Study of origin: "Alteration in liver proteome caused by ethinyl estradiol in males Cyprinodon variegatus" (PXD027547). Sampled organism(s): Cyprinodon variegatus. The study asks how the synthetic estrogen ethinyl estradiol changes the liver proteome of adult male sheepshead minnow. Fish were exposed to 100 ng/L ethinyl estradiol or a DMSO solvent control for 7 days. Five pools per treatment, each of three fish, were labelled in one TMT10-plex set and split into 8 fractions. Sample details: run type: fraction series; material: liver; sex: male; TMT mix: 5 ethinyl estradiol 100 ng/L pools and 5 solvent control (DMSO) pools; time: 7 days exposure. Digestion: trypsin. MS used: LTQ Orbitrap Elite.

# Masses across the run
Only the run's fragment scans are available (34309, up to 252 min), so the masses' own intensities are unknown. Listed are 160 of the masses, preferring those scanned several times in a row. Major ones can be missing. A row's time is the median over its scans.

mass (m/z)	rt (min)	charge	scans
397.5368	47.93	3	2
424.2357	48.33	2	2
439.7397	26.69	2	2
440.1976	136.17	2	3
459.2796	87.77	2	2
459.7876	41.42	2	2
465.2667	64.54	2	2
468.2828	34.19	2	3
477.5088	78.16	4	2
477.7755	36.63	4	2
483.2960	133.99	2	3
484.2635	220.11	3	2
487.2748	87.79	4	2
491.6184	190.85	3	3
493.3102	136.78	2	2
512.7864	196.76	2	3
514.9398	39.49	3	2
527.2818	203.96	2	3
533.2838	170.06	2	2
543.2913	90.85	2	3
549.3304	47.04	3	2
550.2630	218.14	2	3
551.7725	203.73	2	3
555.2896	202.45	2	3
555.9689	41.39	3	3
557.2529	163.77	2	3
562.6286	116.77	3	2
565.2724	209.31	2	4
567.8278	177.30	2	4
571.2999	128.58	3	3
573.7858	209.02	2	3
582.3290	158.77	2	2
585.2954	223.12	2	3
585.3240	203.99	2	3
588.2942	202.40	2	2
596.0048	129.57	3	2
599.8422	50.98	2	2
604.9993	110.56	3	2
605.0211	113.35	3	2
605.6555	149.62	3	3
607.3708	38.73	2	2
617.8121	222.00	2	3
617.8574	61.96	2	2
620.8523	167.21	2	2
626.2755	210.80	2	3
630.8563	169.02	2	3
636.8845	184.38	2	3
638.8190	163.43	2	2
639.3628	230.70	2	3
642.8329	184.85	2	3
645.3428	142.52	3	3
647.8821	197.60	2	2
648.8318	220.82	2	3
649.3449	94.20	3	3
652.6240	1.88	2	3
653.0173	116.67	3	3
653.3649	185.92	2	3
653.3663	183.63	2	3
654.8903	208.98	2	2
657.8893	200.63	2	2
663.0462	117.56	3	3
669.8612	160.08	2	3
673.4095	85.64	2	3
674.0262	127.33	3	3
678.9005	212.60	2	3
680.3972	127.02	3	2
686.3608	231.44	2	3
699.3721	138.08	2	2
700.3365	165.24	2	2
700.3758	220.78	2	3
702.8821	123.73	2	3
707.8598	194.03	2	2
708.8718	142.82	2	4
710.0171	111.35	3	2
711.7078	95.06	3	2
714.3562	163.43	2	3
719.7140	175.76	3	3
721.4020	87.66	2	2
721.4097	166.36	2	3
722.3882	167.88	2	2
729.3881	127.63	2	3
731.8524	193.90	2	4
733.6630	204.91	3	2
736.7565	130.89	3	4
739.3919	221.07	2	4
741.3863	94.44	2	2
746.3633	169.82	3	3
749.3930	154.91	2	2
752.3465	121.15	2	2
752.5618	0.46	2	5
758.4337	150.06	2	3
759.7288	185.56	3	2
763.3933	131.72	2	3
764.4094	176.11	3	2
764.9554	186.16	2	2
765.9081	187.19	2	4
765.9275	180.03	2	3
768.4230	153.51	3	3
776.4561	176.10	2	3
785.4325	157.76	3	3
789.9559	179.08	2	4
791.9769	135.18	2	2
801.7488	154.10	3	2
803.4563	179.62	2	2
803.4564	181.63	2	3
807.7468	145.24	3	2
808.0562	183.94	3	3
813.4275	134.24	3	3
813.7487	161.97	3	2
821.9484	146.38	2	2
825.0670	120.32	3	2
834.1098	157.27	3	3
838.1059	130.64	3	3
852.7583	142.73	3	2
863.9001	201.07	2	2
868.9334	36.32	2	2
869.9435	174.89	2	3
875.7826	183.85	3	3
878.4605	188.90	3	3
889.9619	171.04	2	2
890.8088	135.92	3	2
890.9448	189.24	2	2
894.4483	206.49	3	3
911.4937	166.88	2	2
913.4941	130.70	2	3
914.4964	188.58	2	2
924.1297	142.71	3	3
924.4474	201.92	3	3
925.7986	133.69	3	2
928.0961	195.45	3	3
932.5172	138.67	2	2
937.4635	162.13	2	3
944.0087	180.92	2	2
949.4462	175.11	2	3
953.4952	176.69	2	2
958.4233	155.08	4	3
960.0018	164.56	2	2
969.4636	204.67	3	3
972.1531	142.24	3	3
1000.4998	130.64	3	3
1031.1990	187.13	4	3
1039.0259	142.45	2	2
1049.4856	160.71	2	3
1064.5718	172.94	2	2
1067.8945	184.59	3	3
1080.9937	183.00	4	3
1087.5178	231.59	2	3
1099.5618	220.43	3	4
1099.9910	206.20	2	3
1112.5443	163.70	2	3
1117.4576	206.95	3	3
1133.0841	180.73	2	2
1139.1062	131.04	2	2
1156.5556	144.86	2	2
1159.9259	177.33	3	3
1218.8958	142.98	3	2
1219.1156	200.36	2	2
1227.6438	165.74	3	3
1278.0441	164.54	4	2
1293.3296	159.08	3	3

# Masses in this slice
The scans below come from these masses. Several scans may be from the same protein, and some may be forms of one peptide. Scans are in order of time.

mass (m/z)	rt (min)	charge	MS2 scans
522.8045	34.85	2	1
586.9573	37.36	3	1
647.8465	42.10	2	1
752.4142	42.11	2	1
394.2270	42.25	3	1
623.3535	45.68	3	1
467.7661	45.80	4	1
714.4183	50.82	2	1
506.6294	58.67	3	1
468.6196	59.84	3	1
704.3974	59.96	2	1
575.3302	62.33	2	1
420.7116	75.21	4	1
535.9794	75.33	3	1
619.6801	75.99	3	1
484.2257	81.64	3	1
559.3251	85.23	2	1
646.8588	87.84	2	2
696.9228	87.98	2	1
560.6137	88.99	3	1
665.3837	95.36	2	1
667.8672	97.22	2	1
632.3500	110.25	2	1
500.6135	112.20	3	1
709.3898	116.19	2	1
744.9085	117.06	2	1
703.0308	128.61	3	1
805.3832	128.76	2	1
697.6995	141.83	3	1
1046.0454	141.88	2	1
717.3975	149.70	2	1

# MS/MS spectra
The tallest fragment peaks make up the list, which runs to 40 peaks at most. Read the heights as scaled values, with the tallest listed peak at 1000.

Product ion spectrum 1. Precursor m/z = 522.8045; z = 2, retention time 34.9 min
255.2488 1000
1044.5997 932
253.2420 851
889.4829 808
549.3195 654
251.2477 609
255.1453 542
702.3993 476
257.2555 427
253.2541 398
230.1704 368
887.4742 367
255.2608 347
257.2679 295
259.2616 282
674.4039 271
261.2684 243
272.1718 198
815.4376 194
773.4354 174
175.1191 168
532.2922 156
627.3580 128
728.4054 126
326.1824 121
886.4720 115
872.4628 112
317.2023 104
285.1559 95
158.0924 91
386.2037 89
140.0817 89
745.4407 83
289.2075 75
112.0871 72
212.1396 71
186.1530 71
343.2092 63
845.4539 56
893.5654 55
Peak annotations: 175.1191 (y1 +R), 272.1718 (y2 +P), 627.3580 (y6), 728.4054 (y7 +T), 317.2023 (b1 +(+229.16)-S), 773.4354 (b6), 158.0924 (y1-NH3), 255.1453 (y2-NH3), 289.2075 (a1), 745.4407 (a6), 1044.5997 (parent), 112.0871 (Imm-R-NH3), 230.1704 (whole tag)
First choice: (+229.16)-STGQLGPR
Chance of being right: 0.90

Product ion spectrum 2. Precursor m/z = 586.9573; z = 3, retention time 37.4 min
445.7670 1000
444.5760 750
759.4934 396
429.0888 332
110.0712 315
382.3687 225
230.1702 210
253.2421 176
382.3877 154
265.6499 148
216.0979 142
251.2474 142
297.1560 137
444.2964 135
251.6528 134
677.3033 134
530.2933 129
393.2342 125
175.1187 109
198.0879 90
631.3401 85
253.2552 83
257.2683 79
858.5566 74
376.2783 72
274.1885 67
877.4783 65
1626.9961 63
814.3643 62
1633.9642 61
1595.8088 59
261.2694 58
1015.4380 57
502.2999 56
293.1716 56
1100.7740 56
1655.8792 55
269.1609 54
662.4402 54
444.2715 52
Peak annotations: 175.1187 (y1 +R), 274.1885 (y2 +V), 677.3033 (y5 +NC(+57.02)E), 814.3643 (y6 +H), 1015.4380 (y8 +NS), 393.2342 (b1 +(+229.16)-Y), 530.2933 (b2 +H), 265.6499 (b2++), 631.3401 (b3 +T), 502.2999 (a2), 110.0712 (Imm-H), 230.1702 (whole tag)
First choice: (+229.16)-YHTINSHNC(+57.02)EVR
Chance of being right: 0.99

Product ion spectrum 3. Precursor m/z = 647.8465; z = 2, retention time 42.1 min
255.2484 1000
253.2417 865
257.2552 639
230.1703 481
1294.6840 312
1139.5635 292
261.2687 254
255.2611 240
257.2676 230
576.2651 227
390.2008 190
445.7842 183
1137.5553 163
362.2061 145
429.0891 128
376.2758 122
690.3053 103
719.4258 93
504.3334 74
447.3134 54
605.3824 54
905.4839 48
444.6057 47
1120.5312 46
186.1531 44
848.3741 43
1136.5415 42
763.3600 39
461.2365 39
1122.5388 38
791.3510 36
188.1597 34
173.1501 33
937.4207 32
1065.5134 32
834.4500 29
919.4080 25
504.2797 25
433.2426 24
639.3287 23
Peak annotations: 376.2758 (y1 +K(+229.16)), 447.3134 (y2 +A), 504.3334 (y3 +G), 605.3824 (y4 +T), 719.4258 (y5 +N), 834.4500 (y6 +D), 905.4839 (y7 +A), 390.2008 (b1 +(+229.16)-C(+57.02)), 461.2365 (b2 +A), 576.2651 (b3 +D), 690.3053 (b4 +N), 791.3510 (b5 +T), 848.3741 (b6 +G), 919.4080 (b7 +A), 362.2061 (a1), 433.2426 (a2), 763.3600 (a5), 639.3287 (parent-NH3++), 1294.6840 (parent), 230.1703 (whole tag)
First choice: (+229.16)-C(+57.02)ADNTGAK(+229.16)
Chance of being right: 0.99

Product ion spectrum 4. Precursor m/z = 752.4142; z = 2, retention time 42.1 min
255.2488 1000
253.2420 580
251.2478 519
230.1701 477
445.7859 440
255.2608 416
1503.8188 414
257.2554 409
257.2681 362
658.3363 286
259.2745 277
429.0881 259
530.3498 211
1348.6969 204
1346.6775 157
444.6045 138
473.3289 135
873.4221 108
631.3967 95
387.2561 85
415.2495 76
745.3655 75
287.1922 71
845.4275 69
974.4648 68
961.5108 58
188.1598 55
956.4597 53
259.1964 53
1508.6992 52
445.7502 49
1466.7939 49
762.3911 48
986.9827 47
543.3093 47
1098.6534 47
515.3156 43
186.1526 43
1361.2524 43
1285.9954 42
Peak annotations: 473.3289 (y2 +PK(+229.16)), 530.3498 (y3 +G), 631.3967 (y4 +T), 961.5108 (y7 +DSQ), 287.1922 (b1 +(+229.16)-G), 415.2495 (b2 +Q), 543.3093 (b3 +Q), 658.3363 (b4 +D), 745.3655 (b5 +S), 873.4221 (b6 +Q), 974.4648 (b7 +T), 956.4597 (b7-H2O), 259.1964 (a1), 387.2561 (a2), 515.3156 (a3), 845.4275 (a6), 1503.8188 (parent), 230.1701 (whole tag)
First choice: (+229.16)-GQQDSQTGPK(+229.16)
Chance of being right: 0.99

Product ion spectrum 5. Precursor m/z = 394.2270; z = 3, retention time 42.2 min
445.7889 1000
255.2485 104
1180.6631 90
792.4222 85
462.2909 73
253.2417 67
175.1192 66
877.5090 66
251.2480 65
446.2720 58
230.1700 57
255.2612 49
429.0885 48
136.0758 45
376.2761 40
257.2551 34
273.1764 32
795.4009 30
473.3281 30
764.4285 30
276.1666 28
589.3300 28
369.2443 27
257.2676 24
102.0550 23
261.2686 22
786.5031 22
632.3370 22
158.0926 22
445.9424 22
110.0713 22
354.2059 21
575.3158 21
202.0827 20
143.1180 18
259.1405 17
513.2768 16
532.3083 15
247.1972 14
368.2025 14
Peak annotations: 175.1192 (y1 +R), 276.1666 (y2 +T), 446.2720 (y4 +GI), 575.3158 (y5 +E), 632.3370 (y6 +G), 795.4009 (y7 +Y), 368.2025 (b4++), 792.4222 (b5 +G), 158.0926 (y1-NH3), 259.1405 (y2-NH3), 532.3083 (b2-NH3), 589.3300 (b3-NH3), 764.4285 (a5), 1180.6631 (parent), 102.0550 (Imm-E), 136.0758 (Imm-Y), 230.1700 (whole tag)
First choice: (+229.16)-RYGEGITR
Chance of being right: 0.99

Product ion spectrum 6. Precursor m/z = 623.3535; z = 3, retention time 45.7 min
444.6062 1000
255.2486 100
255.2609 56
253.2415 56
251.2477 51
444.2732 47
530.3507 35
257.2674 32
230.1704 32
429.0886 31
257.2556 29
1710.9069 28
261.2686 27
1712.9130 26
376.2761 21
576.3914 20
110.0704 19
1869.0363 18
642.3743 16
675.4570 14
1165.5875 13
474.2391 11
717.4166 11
Peak annotations: 376.2761 (y1 +K(+229.16)), 576.3914 (y3 +TV), 675.4570 (y4 +V), 474.2391 (b2 +(+229.16)-ED), 110.0704 (Imm-H), 230.1704 (whole tag)
First choice: (+229.16)-EDSNRPGAHVTVK(+229.16)
Chance of being right: 0.90

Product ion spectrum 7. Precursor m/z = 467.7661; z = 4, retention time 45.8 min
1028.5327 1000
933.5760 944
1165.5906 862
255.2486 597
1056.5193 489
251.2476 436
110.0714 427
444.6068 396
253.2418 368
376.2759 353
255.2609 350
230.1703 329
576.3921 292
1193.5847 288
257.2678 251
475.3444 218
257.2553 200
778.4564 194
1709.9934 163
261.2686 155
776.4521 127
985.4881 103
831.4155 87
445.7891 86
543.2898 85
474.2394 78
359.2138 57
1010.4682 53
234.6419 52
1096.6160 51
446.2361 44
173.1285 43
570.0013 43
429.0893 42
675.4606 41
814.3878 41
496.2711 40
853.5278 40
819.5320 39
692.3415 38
The same neutral mass as scan 6, in a different charge state and at about the same time. Shared peaks include scan 6's b2, y1, y3 and y4.
Peak annotations: 376.2759 (y1 +K(+229.16)), 475.3444 (y2 +V), 576.3921 (y3 +T), 675.4606 (y4 +V), 359.2138 (b1 +(+229.16)-E), 474.2394 (b2 +D), 831.4155 (b5 +SNR), 985.4881 (b7 +PG), 1056.5193 (b8 +A), 1193.5847 (b9 +H), 814.3878 (b5-NH3), 1028.5327 (a8), 1165.5906 (a9), 110.0714 (Imm-H), 230.1703 (whole tag)
First choice: (+229.16)-EDSNRPGAHVTVK(+229.16)
Chance of being right: 0.99

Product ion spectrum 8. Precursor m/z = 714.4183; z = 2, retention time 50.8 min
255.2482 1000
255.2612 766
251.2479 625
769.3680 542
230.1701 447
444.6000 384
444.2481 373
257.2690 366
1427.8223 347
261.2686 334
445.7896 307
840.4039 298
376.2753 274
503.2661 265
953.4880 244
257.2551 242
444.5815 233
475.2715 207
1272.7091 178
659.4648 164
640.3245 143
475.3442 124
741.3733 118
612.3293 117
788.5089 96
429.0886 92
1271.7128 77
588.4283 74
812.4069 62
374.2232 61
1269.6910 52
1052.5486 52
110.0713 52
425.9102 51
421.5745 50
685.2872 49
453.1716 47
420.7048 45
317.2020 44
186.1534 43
Peak annotations: 376.2753 (y1 +K(+229.16)), 475.3442 (y2 +V), 588.4283 (y3 +I), 659.4648 (y4 +A), 788.5089 (y5 +E), 317.2020 (b1 +(+229.16)-S), 374.2232 (b2 +G), 503.2661 (b3 +E), 640.3245 (b4 +H), 769.3680 (b5 +E), 840.4039 (b6 +A), 420.7048 (b6++), 953.4880 (b7 +I), 1052.5486 (b8 +V), 475.2715 (a3), 612.3293 (a4), 741.3733 (a5), 812.4069 (a6), 1427.8223 (parent), 453.1716 (int. GEHE), 110.0713 (Imm-H), 230.1701 (whole tag)
First choice: (+229.16)-SGEHEAIVK(+229.16)
Chance of being right: 0.99

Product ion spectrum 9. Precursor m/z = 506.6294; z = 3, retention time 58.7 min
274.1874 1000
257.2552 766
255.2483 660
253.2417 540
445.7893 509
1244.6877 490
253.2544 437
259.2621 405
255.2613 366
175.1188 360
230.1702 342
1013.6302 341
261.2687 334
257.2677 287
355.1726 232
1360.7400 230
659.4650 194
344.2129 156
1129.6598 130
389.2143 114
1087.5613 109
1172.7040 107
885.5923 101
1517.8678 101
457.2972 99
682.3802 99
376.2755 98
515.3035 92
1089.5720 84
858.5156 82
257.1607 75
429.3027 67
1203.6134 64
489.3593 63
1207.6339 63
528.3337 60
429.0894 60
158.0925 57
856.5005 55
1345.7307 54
Peak annotations: 175.1188 (y1 +R), 274.1874 (y2 +V), 389.2143 (y3 +D), 344.2129 (b1 +(+229.16)-N), 457.2972 (b2 +L), 528.3337 (b3 +A), 885.5923 (b4 +K(+229.16)), 1129.6598 (b6 +ED), 1244.6877 (b7 +D), 158.0925 (y1-NH3), 257.1607 (y2-NH3), 429.3027 (a2), 1517.8678 (parent), 230.1702 (whole tag)
First choice: (+229.16)-NLAK(+229.16)EDDVR
Chance of being right: 0.99

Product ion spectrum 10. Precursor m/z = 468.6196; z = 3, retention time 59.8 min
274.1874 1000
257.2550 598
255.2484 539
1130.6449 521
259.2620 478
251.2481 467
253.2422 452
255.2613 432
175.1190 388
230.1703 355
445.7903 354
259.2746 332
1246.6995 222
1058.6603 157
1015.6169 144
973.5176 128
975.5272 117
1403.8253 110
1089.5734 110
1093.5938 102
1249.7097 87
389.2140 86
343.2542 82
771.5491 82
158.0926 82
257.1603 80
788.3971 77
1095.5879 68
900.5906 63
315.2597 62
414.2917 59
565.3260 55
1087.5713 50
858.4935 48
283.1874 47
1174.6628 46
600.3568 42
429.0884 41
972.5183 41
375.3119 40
Relative to scan 9, the neutral mass is about 114.03 Da lighter. Shared peaks include that scan's y1, y2 and y3. Shifted by that mass: that scan's b4 to 771.5491 (b3 here), b6 to 1015.6169 (b5 here), b7 to 1130.6449 (b6 here).
Peak annotations: 175.1190 (y1 +R), 274.1874 (y2 +V), 389.2140 (y3 +D), 343.2542 (b1 +(+229.16)-L), 414.2917 (b2 +A), 771.5491 (b3 +K(+229.16)), 900.5906 (b4 +E), 1015.6169 (b5 +D), 1130.6449 (b6 +D), 158.0926 (y1-NH3), 257.1603 (y2-NH3), 973.5176 (y6-NH3), 315.2597 (a1), 1403.8253 (parent), 230.1703 (whole tag)
First choice: (+229.16)-LAK(+229.16)EDDVR
Chance of being right: 0.90

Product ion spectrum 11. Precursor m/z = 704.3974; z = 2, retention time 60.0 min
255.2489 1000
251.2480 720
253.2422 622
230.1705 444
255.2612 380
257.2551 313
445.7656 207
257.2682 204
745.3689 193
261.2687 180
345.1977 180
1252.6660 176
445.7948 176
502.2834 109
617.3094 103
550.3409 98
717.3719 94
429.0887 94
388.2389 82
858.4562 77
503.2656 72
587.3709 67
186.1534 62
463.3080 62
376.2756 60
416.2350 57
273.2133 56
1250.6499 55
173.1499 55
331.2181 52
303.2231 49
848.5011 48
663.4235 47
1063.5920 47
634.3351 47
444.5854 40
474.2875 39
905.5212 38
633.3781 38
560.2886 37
Peak annotations: 376.2756 (y1 +K(+229.16)), 463.3080 (y2 +S), 550.3409 (y3 +S), 663.4235 (y4 +L), 848.5011 (y6 +GQ), 905.5212 (y7 +G), 1063.5920 (y9 +AS), 345.1977 (b1 +(+229.16)-D), 416.2350 (b2 +A), 503.2656 (b3 +S), 560.2886 (b4 +G), 617.3094 (b5 +G), 745.3689 (b6 +Q), 858.4562 (b7 +L), 388.2389 (a2), 717.3719 (a6), 230.1705 (whole tag)
First choice: (+229.16)-DASGGQLSSK(+229.16)
Chance of being right: 0.99

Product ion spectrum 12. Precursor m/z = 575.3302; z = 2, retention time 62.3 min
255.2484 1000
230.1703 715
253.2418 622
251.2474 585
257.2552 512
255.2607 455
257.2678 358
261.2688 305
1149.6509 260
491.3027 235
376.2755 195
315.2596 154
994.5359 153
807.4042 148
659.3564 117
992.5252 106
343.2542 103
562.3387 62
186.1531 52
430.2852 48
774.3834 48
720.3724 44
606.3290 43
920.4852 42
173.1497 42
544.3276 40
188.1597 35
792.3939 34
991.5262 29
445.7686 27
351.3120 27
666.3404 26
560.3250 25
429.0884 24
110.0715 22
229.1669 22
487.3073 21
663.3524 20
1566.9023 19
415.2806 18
Peak annotations: 376.2755 (y1 +K(+229.16)), 491.3027 (y2 +D), 606.3290 (y3 +N(+0.98)), 663.3524 (y4 +G), 720.3724 (y5 +G), 807.4042 (y6 +S), 343.2542 (b1 +(+229.16)-I), 430.2852 (b2 +S), 487.3073 (b3 +G), 544.3276 (b4 +G), 659.3564 (b5 +N(+0.98)), 774.3834 (b6 +D), 315.2596 (a1), 1149.6509 (parent), 230.1703 (whole tag)
First choice: (+229.16)-ISGGN(+0.98)DK(+229.16)
Chance of being right: 0.99

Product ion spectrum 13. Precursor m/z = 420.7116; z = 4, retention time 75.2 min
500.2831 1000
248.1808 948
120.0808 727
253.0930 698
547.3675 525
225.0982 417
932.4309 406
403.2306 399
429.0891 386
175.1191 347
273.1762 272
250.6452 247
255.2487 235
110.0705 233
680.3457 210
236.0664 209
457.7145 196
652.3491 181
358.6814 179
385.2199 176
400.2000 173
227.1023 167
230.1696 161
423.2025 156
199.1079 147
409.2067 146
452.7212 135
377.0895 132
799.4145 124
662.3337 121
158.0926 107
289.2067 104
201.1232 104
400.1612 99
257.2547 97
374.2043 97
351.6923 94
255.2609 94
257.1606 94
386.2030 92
Peak annotations: 175.1191 (y1 +R), 403.2306 (y3 +EV), 500.2831 (y4 +P), 250.6452 (y4++), 358.6814 (b4++), 423.2025 (b5++ +E), 932.4309 (b6 +S), 158.0926 (y1-NH3), 257.1606 (y2-NH3), 385.2199 (y3-H2O), 386.2030 (y3-NH3), 457.7145 (b6-H2O++), 199.1079 (int. TP), 227.1023 (int. PE), 110.0705 (Imm-H), 120.0808 (Imm-F), 230.1696 (whole tag)
First choice: (+229.16)-DHFSESFTPEVR
Chance of being right: 0.99

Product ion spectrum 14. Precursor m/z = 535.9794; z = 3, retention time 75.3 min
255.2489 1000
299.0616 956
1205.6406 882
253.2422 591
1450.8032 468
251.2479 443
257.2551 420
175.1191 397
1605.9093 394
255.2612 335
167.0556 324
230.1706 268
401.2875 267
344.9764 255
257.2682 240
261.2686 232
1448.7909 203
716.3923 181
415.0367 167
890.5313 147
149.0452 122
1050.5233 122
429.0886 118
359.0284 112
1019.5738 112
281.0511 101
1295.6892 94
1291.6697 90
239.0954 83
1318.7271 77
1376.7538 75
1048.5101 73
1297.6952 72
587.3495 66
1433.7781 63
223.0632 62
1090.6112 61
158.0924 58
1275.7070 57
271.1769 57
Peak annotations: 175.1191 (y1 +R), 401.2875 (y3 +IL), 587.3495 (y5 +AD), 716.3923 (y6 +E), 1275.7070 (y9 +SK(+229.16)D), 890.5313 (b4), 1019.5738 (b5 +E), 1090.6112 (b6 +A), 1205.6406 (b7 +D), 1318.7271 (b8 +I), 158.0924 (y1-NH3), 271.1769 (y2-NH3), 1605.9093 (parent), 230.1706 (whole tag)
First choice: (+229.16)-TSK(+229.16)DEADILR
Chance of being right: 0.99

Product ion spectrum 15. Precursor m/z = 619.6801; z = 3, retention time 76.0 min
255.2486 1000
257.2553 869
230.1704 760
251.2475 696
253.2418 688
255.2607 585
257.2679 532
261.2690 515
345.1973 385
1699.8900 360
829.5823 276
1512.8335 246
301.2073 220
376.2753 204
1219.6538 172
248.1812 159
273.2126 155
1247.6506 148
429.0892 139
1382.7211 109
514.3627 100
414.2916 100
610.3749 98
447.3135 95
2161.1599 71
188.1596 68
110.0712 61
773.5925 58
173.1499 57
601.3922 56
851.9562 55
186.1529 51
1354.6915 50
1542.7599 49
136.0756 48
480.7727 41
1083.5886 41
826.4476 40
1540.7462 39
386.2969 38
Peak annotations: 376.2753 (y1 +K(+229.16)), 447.3135 (y2 +A), 610.3749 (y3 +Y), 826.4476 (y5 +SE), 1512.8335 (y9), 345.1973 (b1 +(+229.16)-N(+0.98)), 480.7727 (b4++ +K(+229.16)EE), 1247.6506 (b7 +ASE), 1219.6538 (a7), 136.0756 (Imm-Y), 230.1704 (whole tag)
First choice: (+229.16)-N(+0.98)K(+229.16)EEASEYAK(+229.16)
Chance of being right: 0.85
Runners-up: something else (prob. 0.15)

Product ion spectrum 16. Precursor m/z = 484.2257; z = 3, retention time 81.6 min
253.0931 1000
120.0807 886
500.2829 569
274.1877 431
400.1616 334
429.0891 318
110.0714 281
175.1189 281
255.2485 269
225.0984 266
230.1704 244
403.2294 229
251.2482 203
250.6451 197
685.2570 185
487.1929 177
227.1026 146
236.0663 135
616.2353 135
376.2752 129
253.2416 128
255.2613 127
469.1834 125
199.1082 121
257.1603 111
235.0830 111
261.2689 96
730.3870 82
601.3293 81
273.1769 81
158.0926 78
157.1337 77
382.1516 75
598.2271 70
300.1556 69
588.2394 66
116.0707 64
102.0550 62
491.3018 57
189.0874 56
Compared with scan 13, this peptide measures about 229.16 Da lighter. The peaks in common include that scan's y1, y3, y4 and y4++.
Peak annotations: 175.1189 (y1 +R), 274.1877 (y2 +V), 403.2294 (y3 +E), 500.2829 (y4 +P), 250.6451 (y4++), 601.3293 (y5 +T), 253.0931 (b2 +DH), 400.1616 (b3 +F), 487.1929 (b4 +S), 616.2353 (b5 +E), 158.0926 (y1-NH3), 257.1603 (y2-NH3), 730.3870 (y6-H2O), 235.0830 (b2-H2O), 382.1516 (b3-H2O), 469.1834 (b4-H2O), 598.2271 (b5-H2O), 685.2570 (b6-H2O), 225.0984 (a2), 588.2394 (a5), 199.1082 (int. TP), 227.1026 (int. PE), 102.0550 (Imm-E), 110.0714 (Imm-H), 120.0807 (Imm-F)
First choice: DHFSESFTPEVR
Chance of being right: 0.99

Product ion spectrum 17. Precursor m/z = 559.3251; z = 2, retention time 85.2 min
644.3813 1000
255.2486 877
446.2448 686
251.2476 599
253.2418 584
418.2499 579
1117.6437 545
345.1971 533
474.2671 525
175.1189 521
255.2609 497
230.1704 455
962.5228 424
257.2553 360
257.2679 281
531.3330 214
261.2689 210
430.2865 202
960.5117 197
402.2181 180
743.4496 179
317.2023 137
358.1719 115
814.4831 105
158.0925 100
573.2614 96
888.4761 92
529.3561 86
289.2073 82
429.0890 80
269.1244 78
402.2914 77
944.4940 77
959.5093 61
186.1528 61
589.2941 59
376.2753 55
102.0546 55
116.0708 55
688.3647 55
Peak annotations: 175.1189 (y1 +R), 474.2671 (y4 +VAE), 589.2941 (y5 +D), 688.3647 (y6 +V), 317.2023 (b1 +(+229.16)-S), 430.2865 (b2 +L), 529.3561 (b3 +V), 644.3813 (b4 +D), 743.4496 (b5 +V), 814.4831 (b6 +A), 158.0925 (y1-NH3), 358.1719 (y3-NH3), 289.2073 (a1), 402.2914 (a2), 1117.6437 (parent), 102.0546 (Imm-E), 230.1704 (whole tag)
First choice: (+229.16)-SLVDVAER
Chance of being right: 0.99

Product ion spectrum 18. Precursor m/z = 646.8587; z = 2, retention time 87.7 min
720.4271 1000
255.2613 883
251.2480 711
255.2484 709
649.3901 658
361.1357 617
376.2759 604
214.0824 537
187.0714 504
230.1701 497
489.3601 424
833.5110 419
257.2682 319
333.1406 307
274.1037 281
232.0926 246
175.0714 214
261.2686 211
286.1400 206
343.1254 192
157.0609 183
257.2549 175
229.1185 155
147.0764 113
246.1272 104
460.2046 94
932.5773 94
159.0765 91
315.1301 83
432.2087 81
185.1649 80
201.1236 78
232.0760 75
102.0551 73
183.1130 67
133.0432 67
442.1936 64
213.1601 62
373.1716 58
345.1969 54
Peak annotations: 376.2759 (y1 +K(+229.16)), 489.3601 (y2 +L), 649.3901 (y3 +C(+57.02)), 720.4271 (y4 +A), 833.5110 (y5 +I), 932.5773 (y6 +V), 175.0714 (b2 +SS), 232.0926 (b3 +G), 361.1357 (b4 +E), 460.2046 (b5 +V), 157.0609 (b2-H2O), 214.0824 (b3-H2O), 343.1254 (b4-H2O), 442.1936 (b5-H2O), 147.0764 (a2), 333.1406 (a4), 432.2087 (a5), 159.0765 (int. GE-CO), 185.1649 (int. VI-CO), 187.0714 (int. GE), 201.1236 (int. EV-CO), 213.1601 (int. VI), 229.1185 (int. EV), 232.0760 (int. AC(+57.02)), 274.1037 (int. SGE), 286.1400 (int. GEV), 373.1716 (int. SGEV), 102.0551 (Imm-E), 133.0432 (Imm-C(cam)), 230.1701 (whole tag)
First choice: SSGEVIAC(+57.02)LK(+229.16)
Chance of being right: 0.99

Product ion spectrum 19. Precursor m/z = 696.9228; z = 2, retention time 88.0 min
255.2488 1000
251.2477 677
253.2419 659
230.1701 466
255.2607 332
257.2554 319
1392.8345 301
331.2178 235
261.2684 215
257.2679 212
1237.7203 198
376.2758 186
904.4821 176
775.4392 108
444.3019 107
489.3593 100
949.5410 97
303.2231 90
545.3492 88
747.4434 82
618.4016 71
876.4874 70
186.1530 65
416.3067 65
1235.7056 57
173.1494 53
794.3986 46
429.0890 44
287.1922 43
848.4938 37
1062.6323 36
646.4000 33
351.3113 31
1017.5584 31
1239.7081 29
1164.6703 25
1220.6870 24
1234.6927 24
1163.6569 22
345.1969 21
Peak annotations: 376.2758 (y1 +K(+229.16)), 489.3593 (y2 +I), 618.4016 (y3 +E), 747.4434 (y4 +E), 848.4938 (y5 +T), 949.5410 (y6 +T), 1062.6323 (y7 +I), 331.2178 (b1 +(+229.16)-T), 444.3019 (b2 +I), 545.3492 (b3 +T), 646.4000 (b4 +T), 775.4392 (b5 +E), 904.4821 (b6 +E), 1017.5584 (b7 +I), 303.2231 (a1), 416.3067 (a2), 876.4874 (a6), 1392.8345 (parent), 230.1701 (whole tag)
First choice: (+229.16)-TITTEEIK(+229.16)
Chance of being right: 0.99

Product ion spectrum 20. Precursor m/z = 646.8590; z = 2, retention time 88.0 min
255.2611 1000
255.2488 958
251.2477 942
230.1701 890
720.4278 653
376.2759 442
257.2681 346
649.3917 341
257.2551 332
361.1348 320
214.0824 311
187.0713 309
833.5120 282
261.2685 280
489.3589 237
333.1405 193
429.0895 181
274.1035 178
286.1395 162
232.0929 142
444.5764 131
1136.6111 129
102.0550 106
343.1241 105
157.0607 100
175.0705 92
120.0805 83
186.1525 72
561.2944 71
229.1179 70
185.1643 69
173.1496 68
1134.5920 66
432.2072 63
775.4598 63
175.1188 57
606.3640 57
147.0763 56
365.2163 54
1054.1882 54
The same precursor as scan 18 and at about the same time. Recurring here: scan 18's b2, b3, b4, y1, y2, y3, y4 and y5.
Peak annotations: 376.2759 (y1 +K(+229.16)), 489.3589 (y2 +L), 649.3917 (y3 +C(+57.02)), 720.4278 (y4 +A), 833.5120 (y5 +I), 175.0705 (b2 +SS), 232.0929 (b3 +G), 361.1348 (b4 +E), 157.0607 (b2-H2O), 214.0824 (b3-H2O), 343.1241 (b4-H2O), 147.0763 (a2), 333.1405 (a4), 274.1035 (int. SGE), 286.1395 (int. GEV), 102.0550 (Imm-E), 230.1701 (whole tag)
First choice: SSGEVIAC(+57.02)LK(+229.16)
Chance of being right: 0.99

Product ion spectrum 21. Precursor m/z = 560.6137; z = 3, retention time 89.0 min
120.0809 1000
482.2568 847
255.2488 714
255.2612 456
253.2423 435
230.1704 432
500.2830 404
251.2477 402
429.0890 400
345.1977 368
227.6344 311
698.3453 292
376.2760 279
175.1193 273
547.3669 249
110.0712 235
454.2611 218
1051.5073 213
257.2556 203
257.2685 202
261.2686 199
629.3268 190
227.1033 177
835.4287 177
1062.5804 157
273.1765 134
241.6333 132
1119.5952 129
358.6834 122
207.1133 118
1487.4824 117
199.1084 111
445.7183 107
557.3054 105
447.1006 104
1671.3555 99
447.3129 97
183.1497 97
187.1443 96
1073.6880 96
Same neutral mass as scan 13, in a different charge state, but 14 min later. Recurring here: that scan's b4++, y1 and y4.
Peak annotations: 175.1193 (y1 +R), 500.2830 (y4 +PEV), 835.4287 (y7 +SFT), 1051.5073 (y9 +SE), 345.1977 (b1 +(+229.16)-D), 482.2568 (b2 +H), 241.6333 (b2++), 629.3268 (b3 +F), 358.6834 (b4++ +S), 698.3453 (b4-H2O), 454.2611 (a2), 199.1084 (int. TP), 227.1033 (int. PE), 110.0712 (Imm-H), 120.0809 (Imm-F), 230.1704 (whole tag)
First choice: (+229.16)-DHFSESFTPEVR
Chance of being right: 0.99

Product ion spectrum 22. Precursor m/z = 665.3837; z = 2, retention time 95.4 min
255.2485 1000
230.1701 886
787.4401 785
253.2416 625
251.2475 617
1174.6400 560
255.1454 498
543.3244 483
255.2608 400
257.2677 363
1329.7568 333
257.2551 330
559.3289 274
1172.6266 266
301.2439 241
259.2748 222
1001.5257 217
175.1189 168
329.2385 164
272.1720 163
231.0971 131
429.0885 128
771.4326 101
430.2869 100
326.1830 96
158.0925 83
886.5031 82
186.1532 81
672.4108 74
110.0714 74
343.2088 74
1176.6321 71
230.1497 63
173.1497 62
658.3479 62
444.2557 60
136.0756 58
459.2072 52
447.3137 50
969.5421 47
Peak annotations: 175.1189 (y1 +R), 272.1720 (y2 +P), 343.2088 (y3 +A), 444.2557 (y4 +T), 543.3244 (y5 +V), 658.3479 (y6 +D), 771.4326 (y7 +I), 1001.5257 (y9 +TE), 329.2385 (b1 +(+229.16)-V), 430.2869 (b2 +T), 559.3289 (b3 +E), 672.4108 (b4 +I), 787.4401 (b5 +D), 886.5031 (b6 +V), 158.0925 (y1-NH3), 255.1454 (y2-NH3), 326.1830 (y3-NH3), 969.5421 (b7-H2O), 301.2439 (a1), 1329.7568 (parent), 459.2072 (int. TEID), 230.1701 (whole tag)
First choice: (+229.16)-VTEIDVTAPR
Chance of being right: 0.99

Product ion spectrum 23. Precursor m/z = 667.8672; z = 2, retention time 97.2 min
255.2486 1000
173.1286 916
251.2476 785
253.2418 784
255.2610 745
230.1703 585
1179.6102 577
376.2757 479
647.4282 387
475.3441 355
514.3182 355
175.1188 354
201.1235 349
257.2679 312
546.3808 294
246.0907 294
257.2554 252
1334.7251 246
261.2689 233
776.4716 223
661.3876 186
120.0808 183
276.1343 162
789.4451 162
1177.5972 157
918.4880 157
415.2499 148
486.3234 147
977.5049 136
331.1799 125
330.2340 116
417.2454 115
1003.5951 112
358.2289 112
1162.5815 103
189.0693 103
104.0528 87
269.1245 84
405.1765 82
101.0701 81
Peak annotations: 175.1188 (y1 +R), 417.2454 (y3 +IE), 977.5049 (y8), 358.2289 (b1 +(+229.16)-Q), 415.2499 (b2 +G), 514.3182 (b3 +V), 661.3876 (b4 +F), 789.4451 (b5 +Q), 918.4880 (b6 +E), 330.2340 (a1), 486.3234 (a3), 1334.7251 (parent), 101.0701 (Imm-Q), 120.0808 (Imm-F), 230.1703 (whole tag)
First choice: (+229.16)-QGVFQEIER
Chance of being right: 0.99

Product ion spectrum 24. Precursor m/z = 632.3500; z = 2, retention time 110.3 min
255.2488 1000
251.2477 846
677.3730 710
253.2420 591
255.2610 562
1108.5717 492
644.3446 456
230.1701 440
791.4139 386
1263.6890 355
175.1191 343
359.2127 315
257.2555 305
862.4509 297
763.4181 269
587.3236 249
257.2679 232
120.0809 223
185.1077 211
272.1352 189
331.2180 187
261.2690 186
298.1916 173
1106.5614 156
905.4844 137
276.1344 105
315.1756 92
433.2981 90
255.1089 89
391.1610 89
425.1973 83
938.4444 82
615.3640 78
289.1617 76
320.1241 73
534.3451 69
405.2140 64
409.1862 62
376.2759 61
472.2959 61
Peak annotations: 175.1191 (y1 +R), 289.1617 (y2 +N), 677.3730 (y6), 905.4844 (y8 +ID), 359.2127 (b1 +(+229.16)-E), 472.2959 (b2 +I), 587.3236 (b3 +D), 644.3446 (b4 +G), 791.4139 (b5 +F), 862.4509 (b6 +A), 272.1352 (y2-NH3), 331.2180 (a1), 763.4181 (a5), 1263.6890 (parent), 276.1344 (int. GFA), 320.1241 (int. DGF), 391.1610 (int. DGFA), 120.0809 (Imm-F), 230.1701 (whole tag)
First choice: (+229.16)-EIDGFALNR
Chance of being right: 0.99

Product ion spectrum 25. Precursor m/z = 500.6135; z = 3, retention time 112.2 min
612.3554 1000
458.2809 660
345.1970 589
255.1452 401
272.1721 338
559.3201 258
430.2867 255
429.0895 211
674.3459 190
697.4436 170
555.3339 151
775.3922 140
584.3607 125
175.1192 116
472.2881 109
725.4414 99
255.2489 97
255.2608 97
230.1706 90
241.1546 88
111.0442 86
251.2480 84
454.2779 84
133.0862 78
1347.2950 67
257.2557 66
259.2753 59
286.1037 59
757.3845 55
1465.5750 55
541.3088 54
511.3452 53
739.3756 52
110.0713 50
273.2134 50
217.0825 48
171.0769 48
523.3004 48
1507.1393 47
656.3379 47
Peak annotations: 175.1192 (y1 +R), 272.1721 (y2 +P), 472.2881 (y4 +TV), 559.3201 (y5 +S), 674.3459 (y6 +D), 775.3922 (y7 +T), 345.1970 (b1 +(+229.16)-D), 458.2809 (b2 +I), 555.3339 (b3 +P), 612.3554 (b4 +G), 725.4414 (b5 +L), 255.1452 (y2-NH3), 454.2779 (y4-H2O), 541.3088 (y5-H2O), 656.3379 (y6-H2O), 757.3845 (y7-H2O), 430.2867 (a2), 584.3607 (a4), 697.4436 (a5), 217.0825 (int. TD), 230.1706 (whole tag)
First choice: (+229.16)-DIPGLTDSTVPR
Chance of being right: 0.99

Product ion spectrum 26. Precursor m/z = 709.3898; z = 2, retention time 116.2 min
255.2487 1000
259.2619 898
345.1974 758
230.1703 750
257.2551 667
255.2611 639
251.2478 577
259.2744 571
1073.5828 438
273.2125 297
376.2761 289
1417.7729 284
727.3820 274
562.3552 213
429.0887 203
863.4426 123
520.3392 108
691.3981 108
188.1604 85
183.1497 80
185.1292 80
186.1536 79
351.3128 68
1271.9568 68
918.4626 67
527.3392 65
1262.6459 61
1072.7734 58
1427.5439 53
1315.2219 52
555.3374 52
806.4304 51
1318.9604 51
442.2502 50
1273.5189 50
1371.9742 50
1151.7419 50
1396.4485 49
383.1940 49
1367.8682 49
Peak annotations: 376.2761 (y1 +K(+229.16)), 562.3552 (y2 +W), 691.3981 (y3 +E), 806.4304 (y4 +D), 863.4426 (y5 +G), 1073.5828 (y7 +PL), 345.1974 (b1 +(+229.16)-D), 442.2502 (b2 +P), 555.3374 (b3 +L), 727.3820 (b5 +GD), 527.3392 (a3), 1417.7729 (parent), 383.1940 (int. PLGD), 230.1703 (whole tag)
First choice: (+229.16)-DPLGDEWK(+229.16)
Chance of being right: 0.99

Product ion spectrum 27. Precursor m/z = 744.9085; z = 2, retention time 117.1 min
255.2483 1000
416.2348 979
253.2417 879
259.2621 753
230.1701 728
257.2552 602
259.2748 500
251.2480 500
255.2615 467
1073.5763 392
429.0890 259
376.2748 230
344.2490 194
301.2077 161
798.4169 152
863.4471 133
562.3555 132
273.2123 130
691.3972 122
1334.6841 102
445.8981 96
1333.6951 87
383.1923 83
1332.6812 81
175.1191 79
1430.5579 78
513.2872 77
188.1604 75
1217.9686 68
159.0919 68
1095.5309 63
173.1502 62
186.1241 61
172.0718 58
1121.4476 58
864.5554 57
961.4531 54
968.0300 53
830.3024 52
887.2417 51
Against scan 26, the neutral mass is about 71.04 Da heavier. The peaks in common include scan 26's y1, y2, y3, y5 and y7. Moved by the same mass: scan 26's b1 to 416.2348 (b2 here), b2 to 513.2872 (b3 here), b5 to 798.4169 (b6 here).
Peak annotations: 376.2748 (y1 +K(+229.16)), 562.3555 (y2 +W), 691.3972 (y3 +E), 863.4471 (y5 +GD), 1073.5763 (y7 +PL), 301.2077 (b1 +(+229.16)-A), 416.2348 (b2 +D), 513.2872 (b3 +P), 798.4169 (b6 +LGD), 1095.5309 (b8-H2O), 273.2123 (a1), 383.1923 (int. DPLG), 159.0919 (Imm-W), 230.1701 (whole tag)
First choice: (+229.16)-ADPLGDEWK(+229.16)
Chance of being right: 0.99

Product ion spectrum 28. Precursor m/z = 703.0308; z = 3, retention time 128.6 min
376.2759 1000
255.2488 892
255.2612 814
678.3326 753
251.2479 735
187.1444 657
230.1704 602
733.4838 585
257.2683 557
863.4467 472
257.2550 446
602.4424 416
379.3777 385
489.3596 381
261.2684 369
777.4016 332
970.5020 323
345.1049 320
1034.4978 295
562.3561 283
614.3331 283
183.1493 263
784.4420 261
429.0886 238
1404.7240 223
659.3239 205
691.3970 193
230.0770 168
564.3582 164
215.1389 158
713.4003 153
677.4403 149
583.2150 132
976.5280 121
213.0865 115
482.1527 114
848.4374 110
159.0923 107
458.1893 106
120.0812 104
Relative to scan 27, the neutral mass is about 618.27 Da heavier. Recurring here: that scan's y1, y2, y3 and y5. Moved by the same mass: scan 27's b2 to 1034.4978 (b8 here).
Peak annotations: 376.2759 (y1 +K(+229.16)), 562.3561 (y2 +W), 691.3970 (y3 +E), 863.4467 (y5 +GD), 976.5280 (y6 +L), 678.3326 (b4), 777.4016 (b5 +V), 848.4374 (b6 +A), 1034.4978 (b8 +AD), 614.3331 (b4-CH4SO), 713.4003 (b5-CH4SO), 784.4420 (b6-CH4SO), 970.5020 (b8-CH4SO), 159.0923 (Imm-W), 230.1704 (whole tag)
First choice: (+229.16)-M(+15.99)ATEVAADPLGDEWK(+229.16)
Chance of being right: 0.99

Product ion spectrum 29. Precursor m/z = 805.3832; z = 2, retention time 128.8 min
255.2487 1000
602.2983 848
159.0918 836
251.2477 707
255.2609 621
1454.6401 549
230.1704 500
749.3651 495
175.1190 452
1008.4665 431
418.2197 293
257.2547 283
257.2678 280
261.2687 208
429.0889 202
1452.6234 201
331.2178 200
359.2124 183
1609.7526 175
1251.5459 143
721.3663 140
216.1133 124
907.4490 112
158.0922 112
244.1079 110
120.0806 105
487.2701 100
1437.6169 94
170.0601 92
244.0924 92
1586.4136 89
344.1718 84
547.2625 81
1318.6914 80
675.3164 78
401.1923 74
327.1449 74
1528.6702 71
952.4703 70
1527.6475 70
Peak annotations: 175.1190 (y1 +R), 418.2197 (y3 +GW), 547.2625 (y4 +E), 675.3164 (y5 +Q), 1008.4665 (y7 +FW), 1251.5459 (y9 +QD), 359.2124 (b1 +(+229.16)-E), 487.2701 (b2 +Q), 602.2983 (b3 +D), 749.3651 (b4 +F), 158.0922 (y1-NH3), 344.1718 (y2-NH3), 401.1923 (y3-NH3), 331.2178 (a1), 721.3663 (a4), 1609.7526 (parent), 216.1133 (int. GW-CO), 244.0924 (int. QD), 244.1079 (int. GW), 120.0806 (Imm-F), 159.0918 (Imm-W), 230.1704 (whole tag)
First choice: (+229.16)-EQDFWQEGWR
Chance of being right: 0.99

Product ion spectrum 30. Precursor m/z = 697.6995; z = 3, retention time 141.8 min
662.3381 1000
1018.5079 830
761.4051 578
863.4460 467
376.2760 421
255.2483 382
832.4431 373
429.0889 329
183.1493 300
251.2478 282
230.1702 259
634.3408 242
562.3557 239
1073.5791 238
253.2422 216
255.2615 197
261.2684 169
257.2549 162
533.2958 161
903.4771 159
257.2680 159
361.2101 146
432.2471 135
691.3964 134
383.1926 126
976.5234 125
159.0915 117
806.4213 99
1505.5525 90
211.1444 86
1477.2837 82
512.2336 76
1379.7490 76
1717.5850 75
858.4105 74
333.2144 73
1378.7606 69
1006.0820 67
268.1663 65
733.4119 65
Compared with scan 28, the neutral mass is about 15.99 Da lighter. Recurring here: that scan's y1, y2, y3, y5 and y6. Shifted by that mass: scan 28's b4 to 662.3381, b5 to 761.4051, b6 to 832.4431, b8 to 1018.5079.
Peak annotations: 376.2760 (y1 +K(+229.16)), 562.3557 (y2 +W), 691.3964 (y3 +E), 806.4213 (y4 +D), 863.4460 (y5 +G), 976.5234 (y6 +L), 1073.5791 (y7 +P), 361.2101 (b1 +(+229.16)-M), 432.2471 (b2 +A), 533.2958 (b3 +T), 662.3381 (b4 +E), 761.4051 (b5 +V), 832.4431 (b6 +A), 903.4771 (b7 +A), 1018.5079 (b8 +D), 333.2144 (a1), 634.3408 (a4), 733.4119 (a5), 183.1493 (int. PL-CO), 211.1444 (int. PL), 268.1663 (int. PLG), 383.1926 (int. DPLG), 512.2336 (int. PLGDE), 159.0915 (Imm-W), 230.1702 (whole tag)
First choice: (+229.16)-MATEVAADPLGDEWK(+229.16)
Chance of being right: 0.99

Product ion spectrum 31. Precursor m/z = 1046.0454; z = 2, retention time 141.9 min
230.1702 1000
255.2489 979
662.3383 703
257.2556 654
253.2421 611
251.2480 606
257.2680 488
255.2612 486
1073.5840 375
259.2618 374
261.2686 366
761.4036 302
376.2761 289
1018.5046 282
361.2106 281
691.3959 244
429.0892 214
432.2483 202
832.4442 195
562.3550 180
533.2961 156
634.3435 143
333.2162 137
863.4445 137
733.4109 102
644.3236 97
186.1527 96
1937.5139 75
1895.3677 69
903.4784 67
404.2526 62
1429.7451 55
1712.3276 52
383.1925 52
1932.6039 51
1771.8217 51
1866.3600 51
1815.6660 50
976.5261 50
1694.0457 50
The same neutral mass as scan 30, at another charge and at about the same time. Shared peaks include scan 30's b7, b8, y1, y2, y3, y5, y6 and y7.
Peak annotations: 376.2761 (y1 +K(+229.16)), 562.3550 (y2 +W), 691.3959 (y3 +E), 863.4445 (y5 +GD), 976.5261 (y6 +L), 1073.5840 (y7 +P), 1429.7451 (y11), 361.2106 (b1 +(+229.16)-M), 432.2483 (b2 +A), 533.2961 (b3 +T), 662.3383 (b4 +E), 761.4036 (b5 +V), 832.4442 (b6 +A), 903.4784 (b7 +A), 1018.5046 (b8 +D), 644.3236 (b4-H2O), 333.2162 (a1), 404.2526 (a2), 634.3435 (a4), 733.4109 (a5), 383.1925 (int. DPLG), 230.1702 (whole tag)
First choice: (+229.16)-MATEVAADPLGDEWK(+229.16)
Chance of being right: 0.99

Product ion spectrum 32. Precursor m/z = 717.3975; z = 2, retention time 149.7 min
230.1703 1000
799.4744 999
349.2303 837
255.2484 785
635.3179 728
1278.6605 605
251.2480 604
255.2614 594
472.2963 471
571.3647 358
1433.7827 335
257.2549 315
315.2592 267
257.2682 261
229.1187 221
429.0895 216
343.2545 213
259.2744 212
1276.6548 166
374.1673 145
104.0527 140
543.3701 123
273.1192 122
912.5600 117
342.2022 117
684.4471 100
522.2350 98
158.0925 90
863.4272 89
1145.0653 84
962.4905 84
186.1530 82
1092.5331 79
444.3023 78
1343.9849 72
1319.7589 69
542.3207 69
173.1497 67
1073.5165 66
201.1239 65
Peak annotations: 522.2350 (y4), 635.3179 (y5 +I), 863.4272 (y7 +ID), 962.4905 (y8 +V), 343.2545 (b1 +(+229.16)-I), 472.2963 (b2 +E), 571.3647 (b3 +V), 684.4471 (b4 +I), 799.4744 (b5 +D), 912.5600 (b6 +I), 158.0925 (y1-NH3), 273.1192 (y2-NH3), 374.1673 (y3-NH3), 315.2592 (a1), 444.3023 (a2), 543.3701 (a3), 1433.7827 (parent), 342.2022 (int. EVI), 104.0527 (Imm-M), 230.1703 (whole tag)
First choice: (+229.16)-IEVIDIMTDR
Chance of being right: 0.99

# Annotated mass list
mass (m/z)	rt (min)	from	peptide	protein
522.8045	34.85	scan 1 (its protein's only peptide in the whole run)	(+229.16)-STGQLGPR	Furry homolog a (Drosophila) (A0A3Q2E335) (rests on one peptide)
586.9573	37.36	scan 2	(+229.16)-YHTINSHNC(+57.02)EVR	Heterogeneous nuclear ribonucleoprotein A1a (A0A3Q2CX48)
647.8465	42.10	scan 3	(+229.16)-C(+57.02)ADNTGAK(+229.16)	Large ribosomal subunit protein uL14 (A0A3Q2FKB4)
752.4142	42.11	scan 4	(+229.16)-GQQDSQTGPK(+229.16)	NOP2 nucleolar protein homolog (yeast) (A0A3Q2DKW4)
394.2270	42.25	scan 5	(+229.16)-RYGEGITR	Crystallin, lambda 1 (A0A3Q2D7C1)
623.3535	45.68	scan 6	(+229.16)-EDSNRPGAHVTVK(+229.16)	Heterogeneous nuclear ribonucleoprotein A1a (A0A3Q2CX48)
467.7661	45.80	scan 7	(+229.16)-EDSNRPGAHVTVK(+229.16)	Heterogeneous nuclear ribonucleoprotein A1a (A0A3Q2CX48)
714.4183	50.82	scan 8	(+229.16)-SGEHEAIVK(+229.16)	Histamine N-methyltransferase (A0A3Q2DCM0)
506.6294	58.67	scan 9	(+229.16)-NLAK(+229.16)EDDVR	40S ribosomal protein S6 (A0A3Q2FT16)
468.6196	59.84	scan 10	(+229.16)-LAK(+229.16)EDDVR	40S ribosomal protein S6 (A0A3Q2FT16)
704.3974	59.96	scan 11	(+229.16)-DASGGQLSSK(+229.16)	Profilin (A0A3Q2E9M8)
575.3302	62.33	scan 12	(+229.16)-ISGGN(+0.98)DK(+229.16)	40S ribosomal protein S6 (A0A3Q2FT16)
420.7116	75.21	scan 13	(+229.16)-DHFSESFTPEVR	Histamine N-methyltransferase (A0A3Q2DCM0)
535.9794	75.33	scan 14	(+229.16)-TSK(+229.16)DEADILR	NOP2 nucleolar protein homolog (yeast) (A0A3Q2DKW4)
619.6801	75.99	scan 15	(+229.16)-N(+0.98)K(+229.16)EEASEYAK(+229.16)	40S ribosomal protein S6 (A0A3Q2FT16)
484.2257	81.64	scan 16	DHFSESFTPEVR	Histamine N-methyltransferase (A0A3Q2DCM0)
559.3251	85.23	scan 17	(+229.16)-SLVDVAER	Presequence protease, mitochondrial (A0A3Q2GDE1)
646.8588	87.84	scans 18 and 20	SSGEVIAC(+57.02)LK(+229.16)	Histamine N-methyltransferase (A0A3Q2DCM0)
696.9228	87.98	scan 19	(+229.16)-TITTEEIK(+229.16)	Profilin (A0A3Q2E9M8)
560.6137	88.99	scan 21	(+229.16)-DHFSESFTPEVR	Histamine N-methyltransferase (A0A3Q2DCM0)
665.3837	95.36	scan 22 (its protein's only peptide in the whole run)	(+229.16)-VTEIDVTAPR	Pdgfa associated protein 1a (A0A3Q2GRW8) (rests on one peptide)
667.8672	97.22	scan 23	(+229.16)-QGVFQEIER	Crystallin, lambda 1 (A0A3Q2D7C1)
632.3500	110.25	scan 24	(+229.16)-EIDGFALNR	Crystallin, lambda 1 (A0A3Q2D7C1)
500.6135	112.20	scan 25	(+229.16)-DIPGLTDSTVPR	40S ribosomal protein S6 (A0A3Q2FT16)
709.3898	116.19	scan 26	(+229.16)-DPLGDEWK(+229.16)	40S ribosomal protein S6 (A0A3Q2FT16)
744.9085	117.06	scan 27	(+229.16)-ADPLGDEWK(+229.16)	40S ribosomal protein S6 (A0A3Q2FT16)
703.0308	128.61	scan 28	(+229.16)-M(+15.99)ATEVAADPLGDEWK(+229.16)	40S ribosomal protein S6 (A0A3Q2FT16)
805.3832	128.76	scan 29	(+229.16)-EQDFWQEGWR	Presequence protease, mitochondrial (A0A3Q2GDE1)
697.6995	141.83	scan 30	(+229.16)-MATEVAADPLGDEWK(+229.16)	40S ribosomal protein S6 (A0A3Q2FT16)
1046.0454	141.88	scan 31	(+229.16)-MATEVAADPLGDEWK(+229.16)	40S ribosomal protein S6 (A0A3Q2FT16)
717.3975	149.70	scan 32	(+229.16)-IEVIDIMTDR	Heterogeneous nuclear ribonucleoprotein A1a (A0A3Q2CX48)

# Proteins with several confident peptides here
- Scans 2, 6, 7 and 32: 3 peptides of Heterogeneous nuclear ribonucleoprotein A1a (A0A3Q2CX48). These scans cover residues 92-104, 130-139 and 166-177 of its 338 residues.
- Scans 4 and 14: 2 peptides of NOP2 nucleolar protein homolog (yeast) (A0A3Q2DKW4). These scans cover residues 499-508 and 677-686 of its 766 residues.
- Scans 5, 23 and 24: 3 peptides of Crystallin, lambda 1 (A0A3Q2D7C1). These scans cover residues 78-86, 164-172 and 230-237 of its 292 residues.
- Scans 8, 13, 16, 18, 20 and 21: 3 peptides of Histamine N-methyltransferase (A0A3Q2DCM0). These scans cover residues 25-33, 200-209 and 248-259 of its 291 residues.
- Scans 9, 10, 12, 15, 25, 26, 27, 28, 30 and 31: 8 peptides of 40S ribosomal protein S6 (A0A3Q2FT16). These scans cover residues 32-46, 52-58, 120-131, 146-154 and 202-211 of its 249 residues.
- Scans 11 and 19: 2 peptides of Profilin (A0A3Q2E9M8). These scans cover residues 46-53 and 122-131 of its 144 residues.
- Scans 17 and 29: 2 peptides of Presequence protease, mitochondrial (A0A3Q2GDE1). These scans cover residues 172-181 and 989-996 of its 1026 residues.